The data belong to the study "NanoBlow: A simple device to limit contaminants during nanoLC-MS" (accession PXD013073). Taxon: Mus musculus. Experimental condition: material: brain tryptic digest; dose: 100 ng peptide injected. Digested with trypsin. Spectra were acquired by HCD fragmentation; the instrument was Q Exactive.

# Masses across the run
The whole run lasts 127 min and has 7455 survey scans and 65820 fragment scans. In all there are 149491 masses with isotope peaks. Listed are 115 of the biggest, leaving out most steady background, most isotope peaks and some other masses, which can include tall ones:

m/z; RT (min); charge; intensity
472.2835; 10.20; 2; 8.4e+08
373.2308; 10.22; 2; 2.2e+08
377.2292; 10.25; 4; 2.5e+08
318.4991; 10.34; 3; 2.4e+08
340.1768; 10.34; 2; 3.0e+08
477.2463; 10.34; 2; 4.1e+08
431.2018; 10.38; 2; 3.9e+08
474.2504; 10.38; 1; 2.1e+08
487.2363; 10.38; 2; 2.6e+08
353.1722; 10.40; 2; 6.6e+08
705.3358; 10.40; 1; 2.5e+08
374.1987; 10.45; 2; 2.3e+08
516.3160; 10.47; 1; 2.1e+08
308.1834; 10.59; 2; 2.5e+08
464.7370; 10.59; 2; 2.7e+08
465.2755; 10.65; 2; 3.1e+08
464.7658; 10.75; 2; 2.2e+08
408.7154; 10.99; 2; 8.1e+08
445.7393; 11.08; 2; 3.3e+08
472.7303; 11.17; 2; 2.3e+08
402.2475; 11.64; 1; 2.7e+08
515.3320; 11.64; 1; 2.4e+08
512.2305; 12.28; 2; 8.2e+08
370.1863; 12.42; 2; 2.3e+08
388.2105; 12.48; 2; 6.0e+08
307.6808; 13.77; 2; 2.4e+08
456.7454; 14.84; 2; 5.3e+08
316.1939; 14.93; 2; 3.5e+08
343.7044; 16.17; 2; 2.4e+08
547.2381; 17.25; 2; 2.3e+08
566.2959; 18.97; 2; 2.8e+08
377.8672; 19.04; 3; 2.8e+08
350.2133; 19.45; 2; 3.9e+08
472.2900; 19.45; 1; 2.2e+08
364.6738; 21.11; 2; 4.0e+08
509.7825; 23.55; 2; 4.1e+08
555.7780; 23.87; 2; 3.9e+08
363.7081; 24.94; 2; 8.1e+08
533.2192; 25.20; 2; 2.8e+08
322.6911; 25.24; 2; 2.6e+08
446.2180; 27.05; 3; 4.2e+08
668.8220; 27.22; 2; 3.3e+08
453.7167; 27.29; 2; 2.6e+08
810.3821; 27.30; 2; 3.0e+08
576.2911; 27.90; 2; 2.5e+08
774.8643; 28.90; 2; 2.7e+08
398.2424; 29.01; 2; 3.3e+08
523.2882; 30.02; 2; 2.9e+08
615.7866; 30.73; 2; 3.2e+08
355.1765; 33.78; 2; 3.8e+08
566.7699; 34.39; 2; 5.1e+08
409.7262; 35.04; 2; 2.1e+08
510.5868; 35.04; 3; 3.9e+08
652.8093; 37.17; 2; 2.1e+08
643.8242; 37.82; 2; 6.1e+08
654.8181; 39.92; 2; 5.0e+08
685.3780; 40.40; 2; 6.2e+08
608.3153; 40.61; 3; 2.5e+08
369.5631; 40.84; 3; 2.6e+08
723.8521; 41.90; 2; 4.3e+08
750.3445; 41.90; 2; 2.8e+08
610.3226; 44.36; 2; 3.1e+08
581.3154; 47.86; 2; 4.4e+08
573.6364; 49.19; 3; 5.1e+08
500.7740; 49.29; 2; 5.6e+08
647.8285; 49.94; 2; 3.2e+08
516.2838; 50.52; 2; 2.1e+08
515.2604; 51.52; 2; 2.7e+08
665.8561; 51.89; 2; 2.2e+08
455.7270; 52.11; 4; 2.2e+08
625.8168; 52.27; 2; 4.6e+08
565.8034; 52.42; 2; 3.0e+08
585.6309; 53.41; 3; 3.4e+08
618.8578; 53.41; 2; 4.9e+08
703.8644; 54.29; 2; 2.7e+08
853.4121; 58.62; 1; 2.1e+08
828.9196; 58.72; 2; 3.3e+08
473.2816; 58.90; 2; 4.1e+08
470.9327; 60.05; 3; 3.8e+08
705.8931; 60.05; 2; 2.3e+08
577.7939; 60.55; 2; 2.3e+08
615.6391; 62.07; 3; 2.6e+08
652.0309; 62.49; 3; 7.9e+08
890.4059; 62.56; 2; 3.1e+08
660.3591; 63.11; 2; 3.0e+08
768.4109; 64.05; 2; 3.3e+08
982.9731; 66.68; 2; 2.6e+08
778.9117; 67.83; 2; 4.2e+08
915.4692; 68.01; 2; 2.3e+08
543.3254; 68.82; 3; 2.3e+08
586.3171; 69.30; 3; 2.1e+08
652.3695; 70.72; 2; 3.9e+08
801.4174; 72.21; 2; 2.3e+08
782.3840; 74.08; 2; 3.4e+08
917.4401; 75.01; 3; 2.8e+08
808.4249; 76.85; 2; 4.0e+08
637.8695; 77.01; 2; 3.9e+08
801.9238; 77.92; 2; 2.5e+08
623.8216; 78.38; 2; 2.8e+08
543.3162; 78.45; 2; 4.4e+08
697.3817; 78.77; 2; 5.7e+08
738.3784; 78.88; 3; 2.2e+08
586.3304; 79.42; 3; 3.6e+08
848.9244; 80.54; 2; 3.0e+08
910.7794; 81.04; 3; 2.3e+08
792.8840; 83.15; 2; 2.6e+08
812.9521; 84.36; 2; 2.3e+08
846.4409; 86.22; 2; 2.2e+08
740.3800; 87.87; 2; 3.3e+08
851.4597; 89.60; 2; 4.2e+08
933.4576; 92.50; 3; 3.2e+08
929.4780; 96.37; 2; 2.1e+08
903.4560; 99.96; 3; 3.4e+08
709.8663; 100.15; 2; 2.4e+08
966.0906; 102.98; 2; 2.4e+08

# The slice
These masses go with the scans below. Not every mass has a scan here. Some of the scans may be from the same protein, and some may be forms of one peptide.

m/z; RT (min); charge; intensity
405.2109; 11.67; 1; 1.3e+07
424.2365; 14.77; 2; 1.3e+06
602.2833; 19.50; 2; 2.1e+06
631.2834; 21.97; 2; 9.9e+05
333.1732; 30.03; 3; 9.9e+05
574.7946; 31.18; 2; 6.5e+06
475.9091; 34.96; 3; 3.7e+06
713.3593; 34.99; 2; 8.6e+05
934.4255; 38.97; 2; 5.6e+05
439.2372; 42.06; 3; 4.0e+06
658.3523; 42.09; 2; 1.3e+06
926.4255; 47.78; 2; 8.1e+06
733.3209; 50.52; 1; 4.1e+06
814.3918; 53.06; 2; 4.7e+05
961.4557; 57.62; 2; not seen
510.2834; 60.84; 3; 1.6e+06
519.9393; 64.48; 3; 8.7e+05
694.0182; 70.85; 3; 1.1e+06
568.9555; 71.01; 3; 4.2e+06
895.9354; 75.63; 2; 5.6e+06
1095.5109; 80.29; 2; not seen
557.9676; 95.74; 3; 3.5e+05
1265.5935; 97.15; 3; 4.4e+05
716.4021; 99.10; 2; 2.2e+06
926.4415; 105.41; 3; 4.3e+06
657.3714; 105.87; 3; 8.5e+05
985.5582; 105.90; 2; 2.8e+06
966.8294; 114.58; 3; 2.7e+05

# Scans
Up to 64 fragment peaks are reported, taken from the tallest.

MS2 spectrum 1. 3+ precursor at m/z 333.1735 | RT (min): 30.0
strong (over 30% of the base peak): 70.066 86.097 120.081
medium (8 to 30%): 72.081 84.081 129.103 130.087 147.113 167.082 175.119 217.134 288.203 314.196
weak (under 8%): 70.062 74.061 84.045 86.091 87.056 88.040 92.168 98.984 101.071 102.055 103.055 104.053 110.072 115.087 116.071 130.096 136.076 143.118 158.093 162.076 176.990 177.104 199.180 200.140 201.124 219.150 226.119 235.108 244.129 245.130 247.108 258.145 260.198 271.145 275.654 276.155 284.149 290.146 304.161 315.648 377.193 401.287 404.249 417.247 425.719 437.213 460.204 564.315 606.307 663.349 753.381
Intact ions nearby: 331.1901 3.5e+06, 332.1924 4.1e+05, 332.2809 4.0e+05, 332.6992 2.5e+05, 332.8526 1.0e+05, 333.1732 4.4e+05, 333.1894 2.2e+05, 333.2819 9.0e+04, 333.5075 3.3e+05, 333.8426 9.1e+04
Peak assignments: y1+ +K (147.113), y1++ (74.061), y2+ +E (276.155), y3+ +K (404.249), y5+ +SD (606.307), y6+ +F (753.381), y6++ (377.193), y7++ +P (425.719), y7+++ (284.149), b2+ +FP (245.130), y1-H2O+ (129.103), y1-NH3+ (130.087), y2-H2O+ (258.145), a2+ (217.134), internal FS (235.108), internal DK (244.129), internal SDKE (460.204), immonium P (70.066), immonium E-H2O (84.045), immonium K-NH3 (84.081), immonium D (88.040), immonium E (102.055), immonium F (120.081)
Peptide matches:
* FPFSDKEK [high, 99%]

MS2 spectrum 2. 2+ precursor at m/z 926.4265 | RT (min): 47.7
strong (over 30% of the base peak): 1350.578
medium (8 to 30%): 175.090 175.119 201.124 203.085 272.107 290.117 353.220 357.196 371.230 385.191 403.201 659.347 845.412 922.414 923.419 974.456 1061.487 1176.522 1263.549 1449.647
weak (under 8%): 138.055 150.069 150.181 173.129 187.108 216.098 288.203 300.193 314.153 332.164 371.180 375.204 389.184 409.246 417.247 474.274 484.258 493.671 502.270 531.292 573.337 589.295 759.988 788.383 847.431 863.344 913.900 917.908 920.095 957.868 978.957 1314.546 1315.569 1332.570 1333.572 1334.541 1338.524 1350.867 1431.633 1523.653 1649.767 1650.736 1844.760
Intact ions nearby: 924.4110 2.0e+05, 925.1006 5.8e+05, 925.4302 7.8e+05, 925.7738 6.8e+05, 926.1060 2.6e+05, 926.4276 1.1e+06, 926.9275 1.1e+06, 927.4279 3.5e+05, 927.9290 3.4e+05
Peak assignments: y1+ +R (175.119), y2+ +L (288.203), y3+ +E (417.247), y4+ +N (531.292), y5+ +Q (659.347), y6+ +E (788.383), y7+ +G (845.412), y8+ +E (974.456), y9+ +S (1061.487), y10+ +D (1176.522), y11+ +S (1263.549), y12+ +S (1350.578), y13+ +V (1449.647), y15+ +SL (1649.767), b2+ +AM (203.085), b3+ +S (290.117), b4+ +L (403.201), b5+ +V (502.270), y12-H2O+ (1332.570), y13-H2O+ (1431.633), b3-H2O+ (272.107), b4-H2O+ (385.191), b5-H2O+ (484.258), a2+ (175.090), a4+ (375.204), a5+ (474.274), p-NH3++ (917.908), internal SL-CO (173.129), internal VS (187.108), internal SL (201.124), internal SLV (300.193), internal MSL-H2O (314.153), internal MSL (332.164), y12-H2O+ isotope (1333.572)
Peptide matches:
* AMSLVSSDSEGEQNELR [high, 99%]

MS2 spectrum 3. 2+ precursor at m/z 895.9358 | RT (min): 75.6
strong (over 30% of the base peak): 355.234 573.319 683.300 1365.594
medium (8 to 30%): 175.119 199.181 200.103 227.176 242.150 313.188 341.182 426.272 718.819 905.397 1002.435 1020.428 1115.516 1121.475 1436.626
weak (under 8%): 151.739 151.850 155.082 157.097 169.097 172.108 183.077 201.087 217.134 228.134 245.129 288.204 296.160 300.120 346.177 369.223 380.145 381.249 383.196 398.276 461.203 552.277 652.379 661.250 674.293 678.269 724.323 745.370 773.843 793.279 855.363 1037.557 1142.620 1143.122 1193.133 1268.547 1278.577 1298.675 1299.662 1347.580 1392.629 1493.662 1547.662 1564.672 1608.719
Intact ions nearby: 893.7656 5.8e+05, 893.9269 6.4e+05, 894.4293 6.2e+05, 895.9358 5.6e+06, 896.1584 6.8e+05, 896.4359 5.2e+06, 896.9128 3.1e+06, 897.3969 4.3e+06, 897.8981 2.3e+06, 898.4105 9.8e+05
Peak assignments: y1+ +R (175.119), y2+ +L (288.204), y5+ +GPM (573.319), y7+ +GD (745.370), y8+ +C[Carbamidomethyl] (905.397), y9+ +D (1020.428), y10+ +T (1121.475), y11+ +F (1268.547), y12+ +P (1365.594), y12++ (683.300), y13+ +A (1436.626), y13++ (718.819), b2+ +LL (227.176), b3+ +Q (355.234), b4+ +A (426.272), y12-H2O+ (1347.580), y12-H2O++ (674.293), y14-NH3+ (1547.662), y14-H2O++ (773.843), b6-H2O+ (652.379), a2+ (199.181), a4+ (398.276), internal GP (155.082), internal AP (169.097), internal QA-CO (172.108), internal QA (200.103), internal PF-CO (217.134), internal LQ (242.150), internal PF (245.129), internal LQA (313.188), internal PFT (346.177), internal PFTD (461.203)
Peptide matches:
* LLQAPFTDC[Carbamidomethyl]GDGPMLR [high, 99%]

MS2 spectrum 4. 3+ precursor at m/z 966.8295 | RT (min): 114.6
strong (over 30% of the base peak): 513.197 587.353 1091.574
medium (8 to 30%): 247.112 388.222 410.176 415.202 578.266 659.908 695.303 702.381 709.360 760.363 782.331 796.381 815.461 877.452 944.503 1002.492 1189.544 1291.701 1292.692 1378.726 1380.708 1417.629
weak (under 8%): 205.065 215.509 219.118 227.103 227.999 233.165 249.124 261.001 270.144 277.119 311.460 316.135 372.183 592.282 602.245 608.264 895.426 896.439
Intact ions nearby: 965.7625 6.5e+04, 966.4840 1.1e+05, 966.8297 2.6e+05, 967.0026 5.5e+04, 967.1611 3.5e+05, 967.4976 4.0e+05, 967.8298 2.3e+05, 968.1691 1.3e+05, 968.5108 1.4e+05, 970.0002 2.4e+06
Peak assignments: y5+ (587.353), y6+ +D (702.381), y7+ +L (815.461), y8+ +E (944.503), y9+ +F (1091.574), y11+ +SI (1291.701), y12+ +S (1378.726), y18++ (1002.492), b2+ +M[Oxidation]V (247.112), b3+ +Y (410.176), b6+ +SLV (709.360), b7+ +S (796.381), b5-H2O+ (592.282), b8-H2O+ (877.452), a2+ (219.118), internal PE (227.103), internal FE-CO (249.124), internal FE (277.119), internal PEGND (513.197)
Peptide matches:
* M[Oxidation]VYSLVSVPEGNDISSIFELDPTTLR [fairly high, 90%]

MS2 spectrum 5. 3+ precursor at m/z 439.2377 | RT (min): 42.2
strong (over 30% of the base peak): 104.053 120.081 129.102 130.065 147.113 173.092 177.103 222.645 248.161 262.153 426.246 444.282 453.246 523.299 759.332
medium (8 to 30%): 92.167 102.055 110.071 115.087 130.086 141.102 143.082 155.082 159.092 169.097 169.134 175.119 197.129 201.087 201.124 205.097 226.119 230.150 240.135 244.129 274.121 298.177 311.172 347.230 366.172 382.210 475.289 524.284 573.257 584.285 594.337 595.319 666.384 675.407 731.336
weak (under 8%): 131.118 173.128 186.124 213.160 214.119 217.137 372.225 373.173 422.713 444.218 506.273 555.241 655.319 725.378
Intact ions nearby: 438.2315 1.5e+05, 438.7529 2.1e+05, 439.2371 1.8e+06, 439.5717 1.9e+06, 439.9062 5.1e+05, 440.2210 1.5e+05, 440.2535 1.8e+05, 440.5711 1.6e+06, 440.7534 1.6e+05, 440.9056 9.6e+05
Peak assignments: y1+ +K (147.113), y2+ +T (248.161), y3+ +V (347.230), y4+ +P (444.282), y4++ (222.645), y6++ +WI (372.225), b2+ +AE (201.087), b5+ +DKE (573.257), b6+ +W (759.332), y1-H2O+ (129.102), y1-NH3+ (130.086), y2-H2O+ (230.150), b5-H2O+ (555.241), a2+ (173.092), a6+ (731.336), internal PVT (298.177), internal EDK (373.173), immonium E (102.055), immonium W (159.092)
Peptide matches:
* AEDKEWIPVTK [high, 99%]

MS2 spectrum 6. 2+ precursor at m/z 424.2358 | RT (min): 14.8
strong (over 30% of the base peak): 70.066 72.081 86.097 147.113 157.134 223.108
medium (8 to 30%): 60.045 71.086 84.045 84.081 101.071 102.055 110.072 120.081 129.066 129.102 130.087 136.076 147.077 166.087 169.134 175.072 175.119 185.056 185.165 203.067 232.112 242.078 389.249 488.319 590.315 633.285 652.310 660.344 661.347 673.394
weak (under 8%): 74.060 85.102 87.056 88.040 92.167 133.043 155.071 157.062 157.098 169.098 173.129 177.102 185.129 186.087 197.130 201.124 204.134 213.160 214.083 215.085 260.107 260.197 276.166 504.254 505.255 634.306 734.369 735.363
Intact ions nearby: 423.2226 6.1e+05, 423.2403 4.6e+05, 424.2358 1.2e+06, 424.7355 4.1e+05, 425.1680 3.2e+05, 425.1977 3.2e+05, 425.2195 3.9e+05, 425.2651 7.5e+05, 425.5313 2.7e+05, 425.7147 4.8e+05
Peak assignments: y1+ +R (175.119), y2+ +T (276.166), y3+ +L (389.249), y4+ +V (488.319), y6+ +GQ (673.394), b2+ +SS (175.072), b2-H2O+ (157.062), b3-H2O+ (214.083), a1+ (60.045), a2+ (147.077), immonium V (72.081), immonium T (74.060), immonium Q-NH3 (84.045), immonium L/I (86.097), immonium Q (101.071)
Peptide matches:
* SSGQVLTR [high, 98%]

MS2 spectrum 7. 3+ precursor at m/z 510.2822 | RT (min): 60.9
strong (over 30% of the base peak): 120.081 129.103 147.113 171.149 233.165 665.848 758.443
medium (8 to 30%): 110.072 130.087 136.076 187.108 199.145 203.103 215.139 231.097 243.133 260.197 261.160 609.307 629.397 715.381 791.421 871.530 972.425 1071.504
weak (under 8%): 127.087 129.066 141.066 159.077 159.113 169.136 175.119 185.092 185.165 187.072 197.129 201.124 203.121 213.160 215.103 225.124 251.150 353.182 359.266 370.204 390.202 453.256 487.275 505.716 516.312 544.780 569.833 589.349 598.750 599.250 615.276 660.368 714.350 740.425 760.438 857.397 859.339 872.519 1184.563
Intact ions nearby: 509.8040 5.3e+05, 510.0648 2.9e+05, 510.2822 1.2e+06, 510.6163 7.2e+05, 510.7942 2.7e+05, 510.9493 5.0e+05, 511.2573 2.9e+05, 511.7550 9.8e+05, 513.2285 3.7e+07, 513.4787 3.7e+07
Peak assignments: y1+ +K (147.113), y2+ +L (260.197), y3+ +V (359.266), y8++ (487.275), y9++ +D (544.780), y10++ +E (609.307), y11++ +I (665.848), y12++ +V (715.381), b2+ +VV (199.145), y1-H2O+ (129.103), y1-NH3+ (130.087), a2+ (171.149)
Peptide matches:
* VVIEDDRIDDVLK [high, 99%]

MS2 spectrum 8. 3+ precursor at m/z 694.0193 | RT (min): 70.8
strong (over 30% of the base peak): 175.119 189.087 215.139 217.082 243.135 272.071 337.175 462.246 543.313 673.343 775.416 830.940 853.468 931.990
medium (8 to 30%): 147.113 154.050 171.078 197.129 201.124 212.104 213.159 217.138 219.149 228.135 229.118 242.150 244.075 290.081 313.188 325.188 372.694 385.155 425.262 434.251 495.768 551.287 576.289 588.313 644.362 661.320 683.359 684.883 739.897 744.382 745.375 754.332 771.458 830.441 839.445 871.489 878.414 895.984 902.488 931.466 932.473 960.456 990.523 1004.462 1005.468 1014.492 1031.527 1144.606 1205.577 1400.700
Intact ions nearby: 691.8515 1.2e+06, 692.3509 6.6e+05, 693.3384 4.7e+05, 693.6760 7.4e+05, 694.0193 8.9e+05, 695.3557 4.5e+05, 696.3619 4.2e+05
Peak assignments: y1+ +R (175.119), y3+ +IH (425.262), y7+ (853.468), y8+ +H (990.523), y8++ (495.768), y11++ +DFL (683.359), y12++ +L (739.897), y13++ +A (775.416), y14++ +Q (839.445), y15++ +L (895.984), b2+ +EC[Carbamidomethyl] (290.081), y14-H2O++ (830.441), y14-NH3++ (830.940), b2-H2O+ (272.071), b3-H2O+ (385.155), internal LQA (313.188)
Peptide matches:
* EC[Carbamidomethyl]LQALDFLHSNQVIHR [high, 99%]

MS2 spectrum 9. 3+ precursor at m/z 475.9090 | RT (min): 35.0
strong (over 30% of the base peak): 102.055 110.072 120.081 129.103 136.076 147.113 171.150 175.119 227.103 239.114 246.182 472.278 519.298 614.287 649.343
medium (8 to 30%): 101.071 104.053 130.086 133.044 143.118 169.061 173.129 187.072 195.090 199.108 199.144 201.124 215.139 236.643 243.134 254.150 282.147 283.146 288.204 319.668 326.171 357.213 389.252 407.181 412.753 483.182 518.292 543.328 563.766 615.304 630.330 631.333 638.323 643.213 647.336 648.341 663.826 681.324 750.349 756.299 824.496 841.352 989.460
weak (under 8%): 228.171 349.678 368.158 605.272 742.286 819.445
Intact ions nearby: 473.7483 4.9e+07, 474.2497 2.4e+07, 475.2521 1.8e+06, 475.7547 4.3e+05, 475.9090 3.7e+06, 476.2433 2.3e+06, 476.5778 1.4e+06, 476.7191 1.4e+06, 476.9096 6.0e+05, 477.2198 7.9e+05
Peak assignments: y1+ +K (147.113), y2+ +V (246.182), y4+ +PE (472.278), y4++ (236.643), y8+ (989.460), y9++ +H (563.766), y10++ +T (614.287), y11++ +V (663.826), b2+ +VV (199.144), b6+ (681.324), b7+ +C[Carbamidomethyl] (841.352), y1-H2O+ (129.103), y1-NH3+ (130.086), y2-H2O+ (228.171), y3-H2O+ (357.213), a2+ (171.150), internal PEV (326.171), internal THE (368.158), internal THED (483.182), immonium E (102.055), immonium H (110.072), immonium C(cam) (133.044)
Peptide matches:
* VVTHEDC[Carbamidomethyl]IPEVK [high, 99%]

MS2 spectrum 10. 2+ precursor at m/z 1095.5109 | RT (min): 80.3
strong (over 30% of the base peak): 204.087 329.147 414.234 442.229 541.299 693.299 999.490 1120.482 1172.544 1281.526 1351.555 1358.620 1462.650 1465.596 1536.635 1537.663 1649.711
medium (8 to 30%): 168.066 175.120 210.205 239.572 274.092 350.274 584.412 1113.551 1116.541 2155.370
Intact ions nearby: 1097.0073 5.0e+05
Peak assignments: y1+ +R (175.120), y5+ (693.299), y9+ (1120.482), y11+ +AC[Carbamidomethyl] (1351.555), y12+ +N (1465.596), y13+ +A (1536.635), y14+ +L (1649.711), b4+ (329.147), b5+ +I (442.229), b6+ +V (541.299), a5+ (414.234)
Peptide matches:
* DVGGIVLANAC[Carbamidomethyl]GPC[Carbamidomethyl]IGQW[Dioxidation]DR [very low, 35%]

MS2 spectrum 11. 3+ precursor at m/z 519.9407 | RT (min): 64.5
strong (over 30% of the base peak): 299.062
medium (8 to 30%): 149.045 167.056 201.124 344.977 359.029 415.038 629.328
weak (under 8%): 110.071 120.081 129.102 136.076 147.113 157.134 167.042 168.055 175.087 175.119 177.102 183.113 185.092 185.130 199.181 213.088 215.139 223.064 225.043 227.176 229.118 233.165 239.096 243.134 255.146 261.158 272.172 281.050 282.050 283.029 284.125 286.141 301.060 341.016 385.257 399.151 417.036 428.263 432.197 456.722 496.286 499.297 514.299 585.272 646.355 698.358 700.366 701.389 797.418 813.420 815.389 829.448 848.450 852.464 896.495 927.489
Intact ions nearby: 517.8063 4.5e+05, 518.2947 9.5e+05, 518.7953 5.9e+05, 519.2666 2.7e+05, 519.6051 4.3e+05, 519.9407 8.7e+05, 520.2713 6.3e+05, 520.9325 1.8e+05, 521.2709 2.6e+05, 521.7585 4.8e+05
Peak assignments: y1+ +R (175.119), y2+ +P (272.172), y3+ +L (385.257), y4+ +E (514.299), y5+ +D (629.328), y6+ +A (700.366), y7+ +D (815.389), y8++ +P (456.722), b5+ (646.355), y2-NH3+ (255.146), y4-H2O+ (496.286), b3-H2O+ (428.263), a1+ (177.102), immonium F (120.081)
Peptide matches:
* [Carbamidomethyl]-FKLEAPDADELPR [low, 40%]

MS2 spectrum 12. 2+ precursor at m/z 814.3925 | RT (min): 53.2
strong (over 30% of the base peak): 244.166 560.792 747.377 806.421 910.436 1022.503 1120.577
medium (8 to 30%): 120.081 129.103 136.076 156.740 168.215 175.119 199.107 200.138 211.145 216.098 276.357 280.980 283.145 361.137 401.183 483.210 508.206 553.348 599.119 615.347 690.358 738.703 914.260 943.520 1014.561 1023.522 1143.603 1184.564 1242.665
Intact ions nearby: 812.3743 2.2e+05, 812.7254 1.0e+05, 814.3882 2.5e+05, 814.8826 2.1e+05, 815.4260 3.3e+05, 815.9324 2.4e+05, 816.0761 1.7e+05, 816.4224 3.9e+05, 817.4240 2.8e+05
Peak assignments: y1+ +R (175.119), y7+ (690.358), y8+ +G (747.377), y9+ +Y (910.436), y10+ +L (1023.522), y11+ +P (1120.577), y11++ (560.792), b4+ (361.137), b5+ +F (508.206), internal PL (211.145), immonium F (120.081), immonium Y (136.076)
Peptide matches:
* GTSDFPLYGGGSSVQR [fairly high, 90%]

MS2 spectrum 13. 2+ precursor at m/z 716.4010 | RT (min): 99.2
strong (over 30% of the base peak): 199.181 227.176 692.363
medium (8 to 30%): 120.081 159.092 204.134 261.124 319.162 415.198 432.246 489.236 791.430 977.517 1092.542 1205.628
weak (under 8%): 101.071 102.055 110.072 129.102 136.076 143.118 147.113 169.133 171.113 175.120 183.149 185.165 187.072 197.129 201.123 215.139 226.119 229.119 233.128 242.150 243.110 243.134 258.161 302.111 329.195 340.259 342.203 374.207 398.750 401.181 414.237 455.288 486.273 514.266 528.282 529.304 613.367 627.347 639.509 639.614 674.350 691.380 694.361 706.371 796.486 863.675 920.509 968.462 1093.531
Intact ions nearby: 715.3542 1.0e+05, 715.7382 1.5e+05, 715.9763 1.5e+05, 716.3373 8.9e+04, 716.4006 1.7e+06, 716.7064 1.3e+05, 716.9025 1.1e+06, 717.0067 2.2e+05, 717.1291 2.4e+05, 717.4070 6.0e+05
Peak assignments: y1+ +K (147.113), y2+ +G (204.134), y3+ +N[Deamidated] (319.162), y4+ +I (432.246), y6+ +PY (692.363), y7+ +V (791.430), y8+ +W (977.517), y9+ +D (1092.542), y10+ +L (1205.628), b2+ +LI (227.176), b3+ +L (340.259), b4+ +D (455.288), y1-H2O+ (129.102), y4-H2O+ (414.237), a2+ (199.181), internal VP-CO (169.133), internal VP (197.129), internal LD-CO (201.123), internal LD (229.119), internal PY-CO (233.128), internal PY (261.124), internal DW (302.111), internal ILD (342.203), internal PYI (374.207), internal DWV (401.181), internal LDW (415.198), internal PYIN[Deamidated] (489.236), internal LDWV (514.266), internal ILDW (528.282), immonium Y (136.076), immonium W (159.092)
Peptide matches:
* LILDWVPYIN[Deamidated]GK [high, 99%]

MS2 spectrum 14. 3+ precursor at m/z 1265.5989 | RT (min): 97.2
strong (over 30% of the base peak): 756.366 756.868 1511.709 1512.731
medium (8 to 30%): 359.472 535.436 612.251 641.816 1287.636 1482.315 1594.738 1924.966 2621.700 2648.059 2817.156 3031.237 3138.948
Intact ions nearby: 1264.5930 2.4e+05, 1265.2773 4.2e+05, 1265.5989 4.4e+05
Peak assignments: y12+ (1512.731), y12++ (756.868), b17+ (1924.966)
Peptide matches:
* IHAILEEMSSMALC[Carbamidomethyl]QLPQDDPLTC[Carbamidomethyl]EEFLQM[Oxidation]TK [very low, 25%]
* FC[Carbamidomethyl]LSN[Deamidated]M[Oxidation]TLLESSLQELKYQVSQMSSDPDNQKR selected as M+1 [very low, 5%]

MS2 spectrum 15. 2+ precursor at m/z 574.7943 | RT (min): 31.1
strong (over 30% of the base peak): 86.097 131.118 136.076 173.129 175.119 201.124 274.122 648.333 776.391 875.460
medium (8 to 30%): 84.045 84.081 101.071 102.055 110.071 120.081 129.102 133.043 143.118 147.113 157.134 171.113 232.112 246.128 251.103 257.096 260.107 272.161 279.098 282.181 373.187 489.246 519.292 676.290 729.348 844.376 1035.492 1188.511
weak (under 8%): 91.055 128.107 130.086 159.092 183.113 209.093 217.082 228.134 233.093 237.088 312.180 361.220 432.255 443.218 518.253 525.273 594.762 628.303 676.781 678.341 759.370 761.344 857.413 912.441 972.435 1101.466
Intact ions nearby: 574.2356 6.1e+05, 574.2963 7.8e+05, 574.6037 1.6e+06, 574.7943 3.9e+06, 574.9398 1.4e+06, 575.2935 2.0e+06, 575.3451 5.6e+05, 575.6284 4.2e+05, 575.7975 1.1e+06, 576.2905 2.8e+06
Peak assignments: y1+ +R (175.119), y3+ +SV (361.220), y4+ +A (432.255), y5+ +S (519.292), y6+ +E (648.333), y7+ +Q (776.391), y8+ +V (875.460), y9+ +C[Carbamidomethyl] (1035.492), y9++ (518.253), b2+ +LC[Carbamidomethyl] (274.122), b3+ +V (373.187), y7-NH3+ (759.370), a2+ (246.128), internal ES (217.082), internal VQ (228.134), internal C[Carbamidomethyl]V-CO (232.112), internal C[Carbamidomethyl]V (260.107), immonium E-H2O (84.045), immonium L/I (86.097), immonium Q (101.071), immonium E (102.055), immonium C(cam) (133.043)
Peptide matches:
* LC[Carbamidomethyl]VQESASVR [high, 99%]

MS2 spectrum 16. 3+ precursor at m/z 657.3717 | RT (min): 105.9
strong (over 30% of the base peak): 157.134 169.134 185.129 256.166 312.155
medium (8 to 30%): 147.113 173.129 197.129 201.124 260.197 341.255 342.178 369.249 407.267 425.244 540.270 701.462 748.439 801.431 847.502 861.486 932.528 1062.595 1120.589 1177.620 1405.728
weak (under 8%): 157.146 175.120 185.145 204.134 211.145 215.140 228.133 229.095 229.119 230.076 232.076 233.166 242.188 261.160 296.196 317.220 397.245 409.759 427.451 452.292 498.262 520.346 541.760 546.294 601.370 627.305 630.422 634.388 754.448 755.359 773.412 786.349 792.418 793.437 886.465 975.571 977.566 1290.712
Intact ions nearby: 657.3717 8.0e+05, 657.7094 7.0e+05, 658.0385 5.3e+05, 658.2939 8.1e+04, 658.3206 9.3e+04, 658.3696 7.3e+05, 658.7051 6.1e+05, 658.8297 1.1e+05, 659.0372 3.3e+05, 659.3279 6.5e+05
Peak assignments: y1+ +K (147.113), y2+ +L (260.197), y3+ +F (407.267), y3++ (204.134), y4+ +L (520.346), y5+ +N (634.388), y6+ +N (748.439), y7+ +V (847.502), y8+ +Q (975.571), y9+ +S (1062.595), y10+ +D (1177.620), y11+ +L (1290.712), y12+ +D (1405.728), y14++ +PV (801.431), b2+ +AI (185.129), b3+ +A (256.166), b4+ +I (369.249), y2-H2O+ (242.188), y14-H2O++ (792.418), a2+ (157.134), a4+ (341.255), internal PV-CO (169.134), internal PV (197.129), internal DL-CO (201.124), internal IP (211.145), internal QV (228.133), internal NN (229.095), internal DL (229.119), internal LF-CO (233.166), internal LF (261.160), internal PVD (312.155), internal QVN (342.178), internal PVDLD (540.270)
Peptide matches:
* AIAIPVDLDSQVNNLFLK [high, 99%]

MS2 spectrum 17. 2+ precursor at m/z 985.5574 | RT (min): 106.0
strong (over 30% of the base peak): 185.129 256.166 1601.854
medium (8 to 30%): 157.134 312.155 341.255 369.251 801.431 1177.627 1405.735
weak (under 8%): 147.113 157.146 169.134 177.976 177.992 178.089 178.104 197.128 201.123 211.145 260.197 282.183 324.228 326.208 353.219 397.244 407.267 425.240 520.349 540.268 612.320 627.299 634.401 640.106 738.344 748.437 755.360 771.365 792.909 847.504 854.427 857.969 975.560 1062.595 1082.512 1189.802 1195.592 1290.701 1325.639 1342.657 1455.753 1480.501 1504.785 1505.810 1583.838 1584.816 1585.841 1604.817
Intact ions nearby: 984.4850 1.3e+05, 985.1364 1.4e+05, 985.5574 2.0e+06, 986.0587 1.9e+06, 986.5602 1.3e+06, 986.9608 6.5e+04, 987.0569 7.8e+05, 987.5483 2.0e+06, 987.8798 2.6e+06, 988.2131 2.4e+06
Same neutral mass as scan 16, in a different charge state and at about the same time. The peaks in common include that scan's y6+, y7+, y8+, y9+, y10+, y11+, y12+ and y14++.
Peak assignments: y1+ +K (147.113), y2+ +L (260.197), y3+ +F (407.267), y4+ +L (520.349), y5+ +N (634.401), y6+ +N (748.437), y7+ +V (847.504), y8+ +Q (975.560), y9+ +S (1062.595), y10+ +D (1177.627), y11+ +L (1290.701), y12+ +D (1405.735), y13+ +V (1504.785), y14+ +P (1601.854), y14++ (801.431), y15++ +I (857.969), b2+ +AI (185.129), b3+ +A (256.166), b4+ +I (369.251), y14-H2O+ (1583.838), y14-NH3+ (1584.816), y14-NH3++ (792.909), a2+ (157.134), a4+ (341.255), internal PV-CO (169.134), internal PV (197.128), internal IP (211.145), internal AIP (282.183), internal PVD (312.155), internal IPVD (425.240), internal PVDLD (540.268), internal PVDLDS (627.299)
Peptide matches:
* AIAIPVDLDSQVNNLFLK [high, 99%]

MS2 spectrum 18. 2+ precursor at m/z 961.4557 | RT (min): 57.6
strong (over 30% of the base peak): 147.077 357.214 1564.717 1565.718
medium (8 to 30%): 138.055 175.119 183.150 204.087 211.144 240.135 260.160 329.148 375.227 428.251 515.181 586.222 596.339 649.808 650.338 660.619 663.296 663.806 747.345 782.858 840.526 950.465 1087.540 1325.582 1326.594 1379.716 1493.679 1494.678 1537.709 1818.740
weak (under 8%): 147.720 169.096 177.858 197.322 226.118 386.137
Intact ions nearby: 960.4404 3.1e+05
Peak assignments: y1+ +Q (147.077), y2+ +L (260.160), y3+ +P (357.214), y4+ +A (428.251), y6+ +PA (596.339), b5+ (650.338), b7+ +YH (950.465), b11+ (1325.582), b11++ (663.296), b13+ +PA (1493.679), b13++ (747.345), b14+ +A (1564.717), b14++ (782.858), internal AP (169.096), internal PL-CO (183.150), internal PL (211.144), internal GAP (226.118), internal APA (240.135), b11+ isotope (1326.594), b13+ isotope (1494.678), b14+ isotope (1565.718)
Peptide matches:
* WLNVHYHC[Carbamidomethyl]SGAPAAPLQ selected as M+1 [low, 60%]

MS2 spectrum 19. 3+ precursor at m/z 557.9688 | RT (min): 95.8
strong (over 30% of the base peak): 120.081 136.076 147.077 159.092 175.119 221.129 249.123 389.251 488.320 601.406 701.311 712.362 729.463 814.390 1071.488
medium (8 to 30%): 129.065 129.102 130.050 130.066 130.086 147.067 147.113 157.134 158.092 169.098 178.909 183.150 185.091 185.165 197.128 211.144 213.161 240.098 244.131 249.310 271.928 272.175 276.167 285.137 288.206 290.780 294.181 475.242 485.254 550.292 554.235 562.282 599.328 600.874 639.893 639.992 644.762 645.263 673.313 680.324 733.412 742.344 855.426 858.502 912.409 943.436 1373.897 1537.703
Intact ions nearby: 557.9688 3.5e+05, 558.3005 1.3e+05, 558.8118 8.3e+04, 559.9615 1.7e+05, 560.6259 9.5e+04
Peak assignments: y1+ +R (175.119), y2+ +T (276.167), y3+ +L (389.251), y4+ +V (488.320), y5+ +I (601.406), y6+ +Q (729.463), y7+ +E (858.502), b2+ +HF (285.137), b5+ +GPD (554.235), b6+ +F (701.311), b7+ +L (814.390), b8+ +E (943.436), b9+ +Q (1071.488), y1-NH3+ (158.092), a6+ (673.313), immonium F (120.081)
Peptide matches:
* HFGPDFLEQIVLTR [high, 99%]

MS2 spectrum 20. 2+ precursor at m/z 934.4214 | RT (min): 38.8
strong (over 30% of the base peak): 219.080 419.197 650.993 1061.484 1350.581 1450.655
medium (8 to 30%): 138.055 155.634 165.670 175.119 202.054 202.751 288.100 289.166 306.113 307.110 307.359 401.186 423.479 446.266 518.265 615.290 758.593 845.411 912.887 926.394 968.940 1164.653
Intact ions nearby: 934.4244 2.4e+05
Compared with scan 2, this peptide measures about 15.99 Da heavier. The peaks in common include scan 2's y1+, y7+, y9+ and y12+. Shifted by that mass: that scan's b2+ to 219.080, b3+ to 306.113, b4+ to 419.197, b5+ to 518.265.
Peak assignments: y1+ +R (175.119), y7+ (845.411), y9+ +SE (1061.484), y12+ +SSD (1350.581), b2+ +AM[Oxidation] (219.080), b3+ +S (306.113), b4+ +L (419.197), b5+ +V (518.265), b3-H2O+ (288.100), b4-H2O+ (401.186)
Peptide matches:
* AM[Oxidation]SLVSSDSEGEQNELR [fairly high, 90%]

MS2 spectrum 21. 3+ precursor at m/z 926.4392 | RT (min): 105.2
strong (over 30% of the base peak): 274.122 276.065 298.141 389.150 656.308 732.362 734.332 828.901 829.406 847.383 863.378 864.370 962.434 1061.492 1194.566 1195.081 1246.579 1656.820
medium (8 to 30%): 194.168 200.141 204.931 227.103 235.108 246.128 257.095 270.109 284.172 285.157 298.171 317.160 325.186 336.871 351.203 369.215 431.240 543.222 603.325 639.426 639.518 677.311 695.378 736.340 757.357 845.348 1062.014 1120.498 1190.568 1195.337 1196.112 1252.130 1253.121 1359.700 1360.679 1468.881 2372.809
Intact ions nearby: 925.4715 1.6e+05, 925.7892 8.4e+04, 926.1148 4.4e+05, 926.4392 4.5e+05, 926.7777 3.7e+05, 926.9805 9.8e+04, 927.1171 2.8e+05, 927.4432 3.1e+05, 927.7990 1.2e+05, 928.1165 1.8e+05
Peak assignments: y2+ +HK (284.172), y3+ +F (431.240), y5+ +MD (677.311), y6+ +G (734.332), y7+ +E (863.378), y8+ +V (962.434), y11+ +GNL (1246.579), y15+ (1656.820), y15++ (828.901), y22++ (1194.566), b2+ +IC[Carbamidomethyl] (274.122), b3+ +D (389.150), b5+ +PG (543.222), b6+ +L (656.308), b7+ +T (757.357), b10+ +SFE (1120.498), y7-H2O+ (845.348), a2+ (246.128), internal EP (227.103), internal SF (235.108), internal DPG (270.109), internal C[Carbamidomethyl]D (276.065), internal LGN (285.157), internal PEA (298.141), internal PGLT (369.215), y15++ isotope (829.406)
Peptide matches:
* IC[Carbamidomethyl]DPGLTSFEPEALGNLVEGMDFHK selected as M+1 [medium, 65%]
* IC[Carbamidomethyl]DPGLTSFEPEALGN[Deamidated]LVEGMDFHK [very low, 5%]
The 1 Da shift has two readings: isotope or deamidation.

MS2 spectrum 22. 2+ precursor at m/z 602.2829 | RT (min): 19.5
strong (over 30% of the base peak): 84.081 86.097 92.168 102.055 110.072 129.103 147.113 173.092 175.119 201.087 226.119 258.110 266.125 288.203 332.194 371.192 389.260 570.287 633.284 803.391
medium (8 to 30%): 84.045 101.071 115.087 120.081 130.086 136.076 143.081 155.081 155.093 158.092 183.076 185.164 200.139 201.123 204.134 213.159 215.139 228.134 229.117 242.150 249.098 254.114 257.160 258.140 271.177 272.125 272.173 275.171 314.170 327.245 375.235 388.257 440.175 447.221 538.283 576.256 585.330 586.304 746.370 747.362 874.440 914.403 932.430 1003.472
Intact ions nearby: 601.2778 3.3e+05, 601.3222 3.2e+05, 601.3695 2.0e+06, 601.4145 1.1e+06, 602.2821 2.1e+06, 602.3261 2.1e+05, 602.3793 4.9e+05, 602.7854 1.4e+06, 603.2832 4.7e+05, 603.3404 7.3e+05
Peak assignments: y1+ +K (147.113), y2+ +G (204.134), y3+ +A (275.171), y4+ +G (332.194), y5+ +D (447.221), y7+ +GE (633.284), y8+ +L (746.370), y9+ +G (803.391), y10+ +E (932.430), y11+ +A (1003.472), b2+ +EA (201.087), b3+ +A (272.125), y1-H2O+ (129.103), y1-NH3+ (130.086), y3-H2O+ (257.160), b2-H2O+ (183.076), b3-H2O+ (254.114), b5-H2O+ (440.175), a1+ (102.055), a2+ (173.092), internal AA-CO (115.087), internal AA (143.081), internal GLG (228.134), internal AEG (258.110), internal AEGL (371.192), immonium E-H2O (84.045), immonium K-NH3 (84.081), immonium L/I (86.097)
Peptide matches:
* EAAEGLGEDGAGK [high, 99%]

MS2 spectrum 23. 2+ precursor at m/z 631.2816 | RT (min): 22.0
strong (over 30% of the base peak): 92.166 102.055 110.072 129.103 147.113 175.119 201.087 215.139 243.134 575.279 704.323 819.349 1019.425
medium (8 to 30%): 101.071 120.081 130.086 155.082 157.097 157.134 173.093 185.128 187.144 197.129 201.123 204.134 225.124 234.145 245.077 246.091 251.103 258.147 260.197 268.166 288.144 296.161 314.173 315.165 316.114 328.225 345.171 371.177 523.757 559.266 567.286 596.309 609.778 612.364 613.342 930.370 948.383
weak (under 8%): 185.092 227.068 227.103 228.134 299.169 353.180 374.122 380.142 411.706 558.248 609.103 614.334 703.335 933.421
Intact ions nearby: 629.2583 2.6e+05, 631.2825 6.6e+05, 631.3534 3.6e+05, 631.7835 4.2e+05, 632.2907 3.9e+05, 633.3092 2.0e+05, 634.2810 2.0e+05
Peak assignments: y1+ +R (175.119), y5+ (575.279), y5++ (288.144), y6+ +E (704.323), y7+ +D (819.349), y8+ +E (948.383), y9+ +A (1019.425), b2+ +EL (243.134), b3+ +A (314.173), b5+ +ED (558.248), b2-H2O+ (225.124), b3-H2O+ (296.161), a1+ (102.055), a2+ (215.139), internal PS-CO (157.097), internal LA-CO (157.134), internal AE-CO (173.093), internal PS (185.092), internal LA (185.128), internal AE (201.087), internal ED-H2O (227.068), internal EP (227.103), internal ED (245.077), internal AED (316.114), internal EDE (374.122)
Peptide matches:
* ELAEDEPSTDR [high, 99%]

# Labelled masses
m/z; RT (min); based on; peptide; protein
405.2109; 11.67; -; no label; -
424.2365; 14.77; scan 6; SSGQVLTR; Sugp2
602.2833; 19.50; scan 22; EAAEGLGEDGAGK; Cracdl
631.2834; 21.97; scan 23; ELAEDEPSTDR; Hdgfl2
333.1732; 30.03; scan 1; FPFSDKEK; Itpr1
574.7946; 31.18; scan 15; LC[Carbamidomethyl]VQESASVR; Itpr1
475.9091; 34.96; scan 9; VVTHEDC[Carbamidomethyl]IPEVK; Itpr1
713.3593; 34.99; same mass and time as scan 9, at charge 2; VVTHEDC[Carbamidomethyl]IPEVK; Itpr1
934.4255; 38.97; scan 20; AM[Oxidation]SLVSSDSEGEQNELR; Itpr1
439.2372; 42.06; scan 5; AEDKEWIPVTK; Rps2
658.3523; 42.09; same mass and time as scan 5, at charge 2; AEDKEWIPVTK; Rps2
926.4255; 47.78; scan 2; AMSLVSSDSEGEQNELR; Itpr1
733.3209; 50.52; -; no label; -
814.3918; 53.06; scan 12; GTSDFPLYGGGSSVQR; Als2
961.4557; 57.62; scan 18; WLNVHYHC[Carbamidomethyl]SGAPAAPLQ selected as M+1 (uncertain); Camk2g, if the peptide is right
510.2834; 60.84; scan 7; VVIEDDRIDDVLK; Camk2n1 (or a close relative)
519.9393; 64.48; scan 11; [Carbamidomethyl]-FKLEAPDADELPR (only a guess); Aco2, if the peptide is right
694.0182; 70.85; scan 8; EC[Carbamidomethyl]LQALDFLHSNQVIHR; Pak3
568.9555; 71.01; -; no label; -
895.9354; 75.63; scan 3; LLQAPFTDC[Carbamidomethyl]GDGPMLR; Itpr1
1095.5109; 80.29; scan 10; DVGGIVLANAC[Carbamidomethyl]GPC[Carbamidomethyl]IGQW[Dioxidation]DR (only a guess); Aco2, if the peptide is right
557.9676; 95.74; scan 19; HFGPDFLEQIVLTR; Nt5m
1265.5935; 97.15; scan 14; IHAILEEMSSMALC[Carbamidomethyl]QLPQDDPLTC[Carbamidomethyl]EEFLQM[Oxidation]TK (only a guess); -
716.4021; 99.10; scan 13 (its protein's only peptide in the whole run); LILDWVPYIN[Deamidated]GK; Uqcr11 (rests on one peptide)
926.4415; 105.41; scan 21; IC[Carbamidomethyl]DPGLTSFEPEALGNLVEGMDFHK selected as M+1 (uncertain); Camk2g, if the peptide is right
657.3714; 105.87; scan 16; AIAIPVDLDSQVNNLFLK; Itpr1
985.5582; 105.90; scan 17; AIAIPVDLDSQVNNLFLK; Itpr1
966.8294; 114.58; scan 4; M[Oxidation]VYSLVSVPEGNDISSIFELDPTTLR; Itpr1

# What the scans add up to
- Scans 1, 2, 3, 4, 9, 15, 16, 17 and 20: 7 peptides of Inositol 1,4,5-trisphosphate-gated calcium channel ITPR1 (Itpr1, P11881). These scans cover residues 351-376, 522-537, 852-859, 1186-1195, 1408-1419, 1547-1564 and 2679-2695 of its 2749 residues.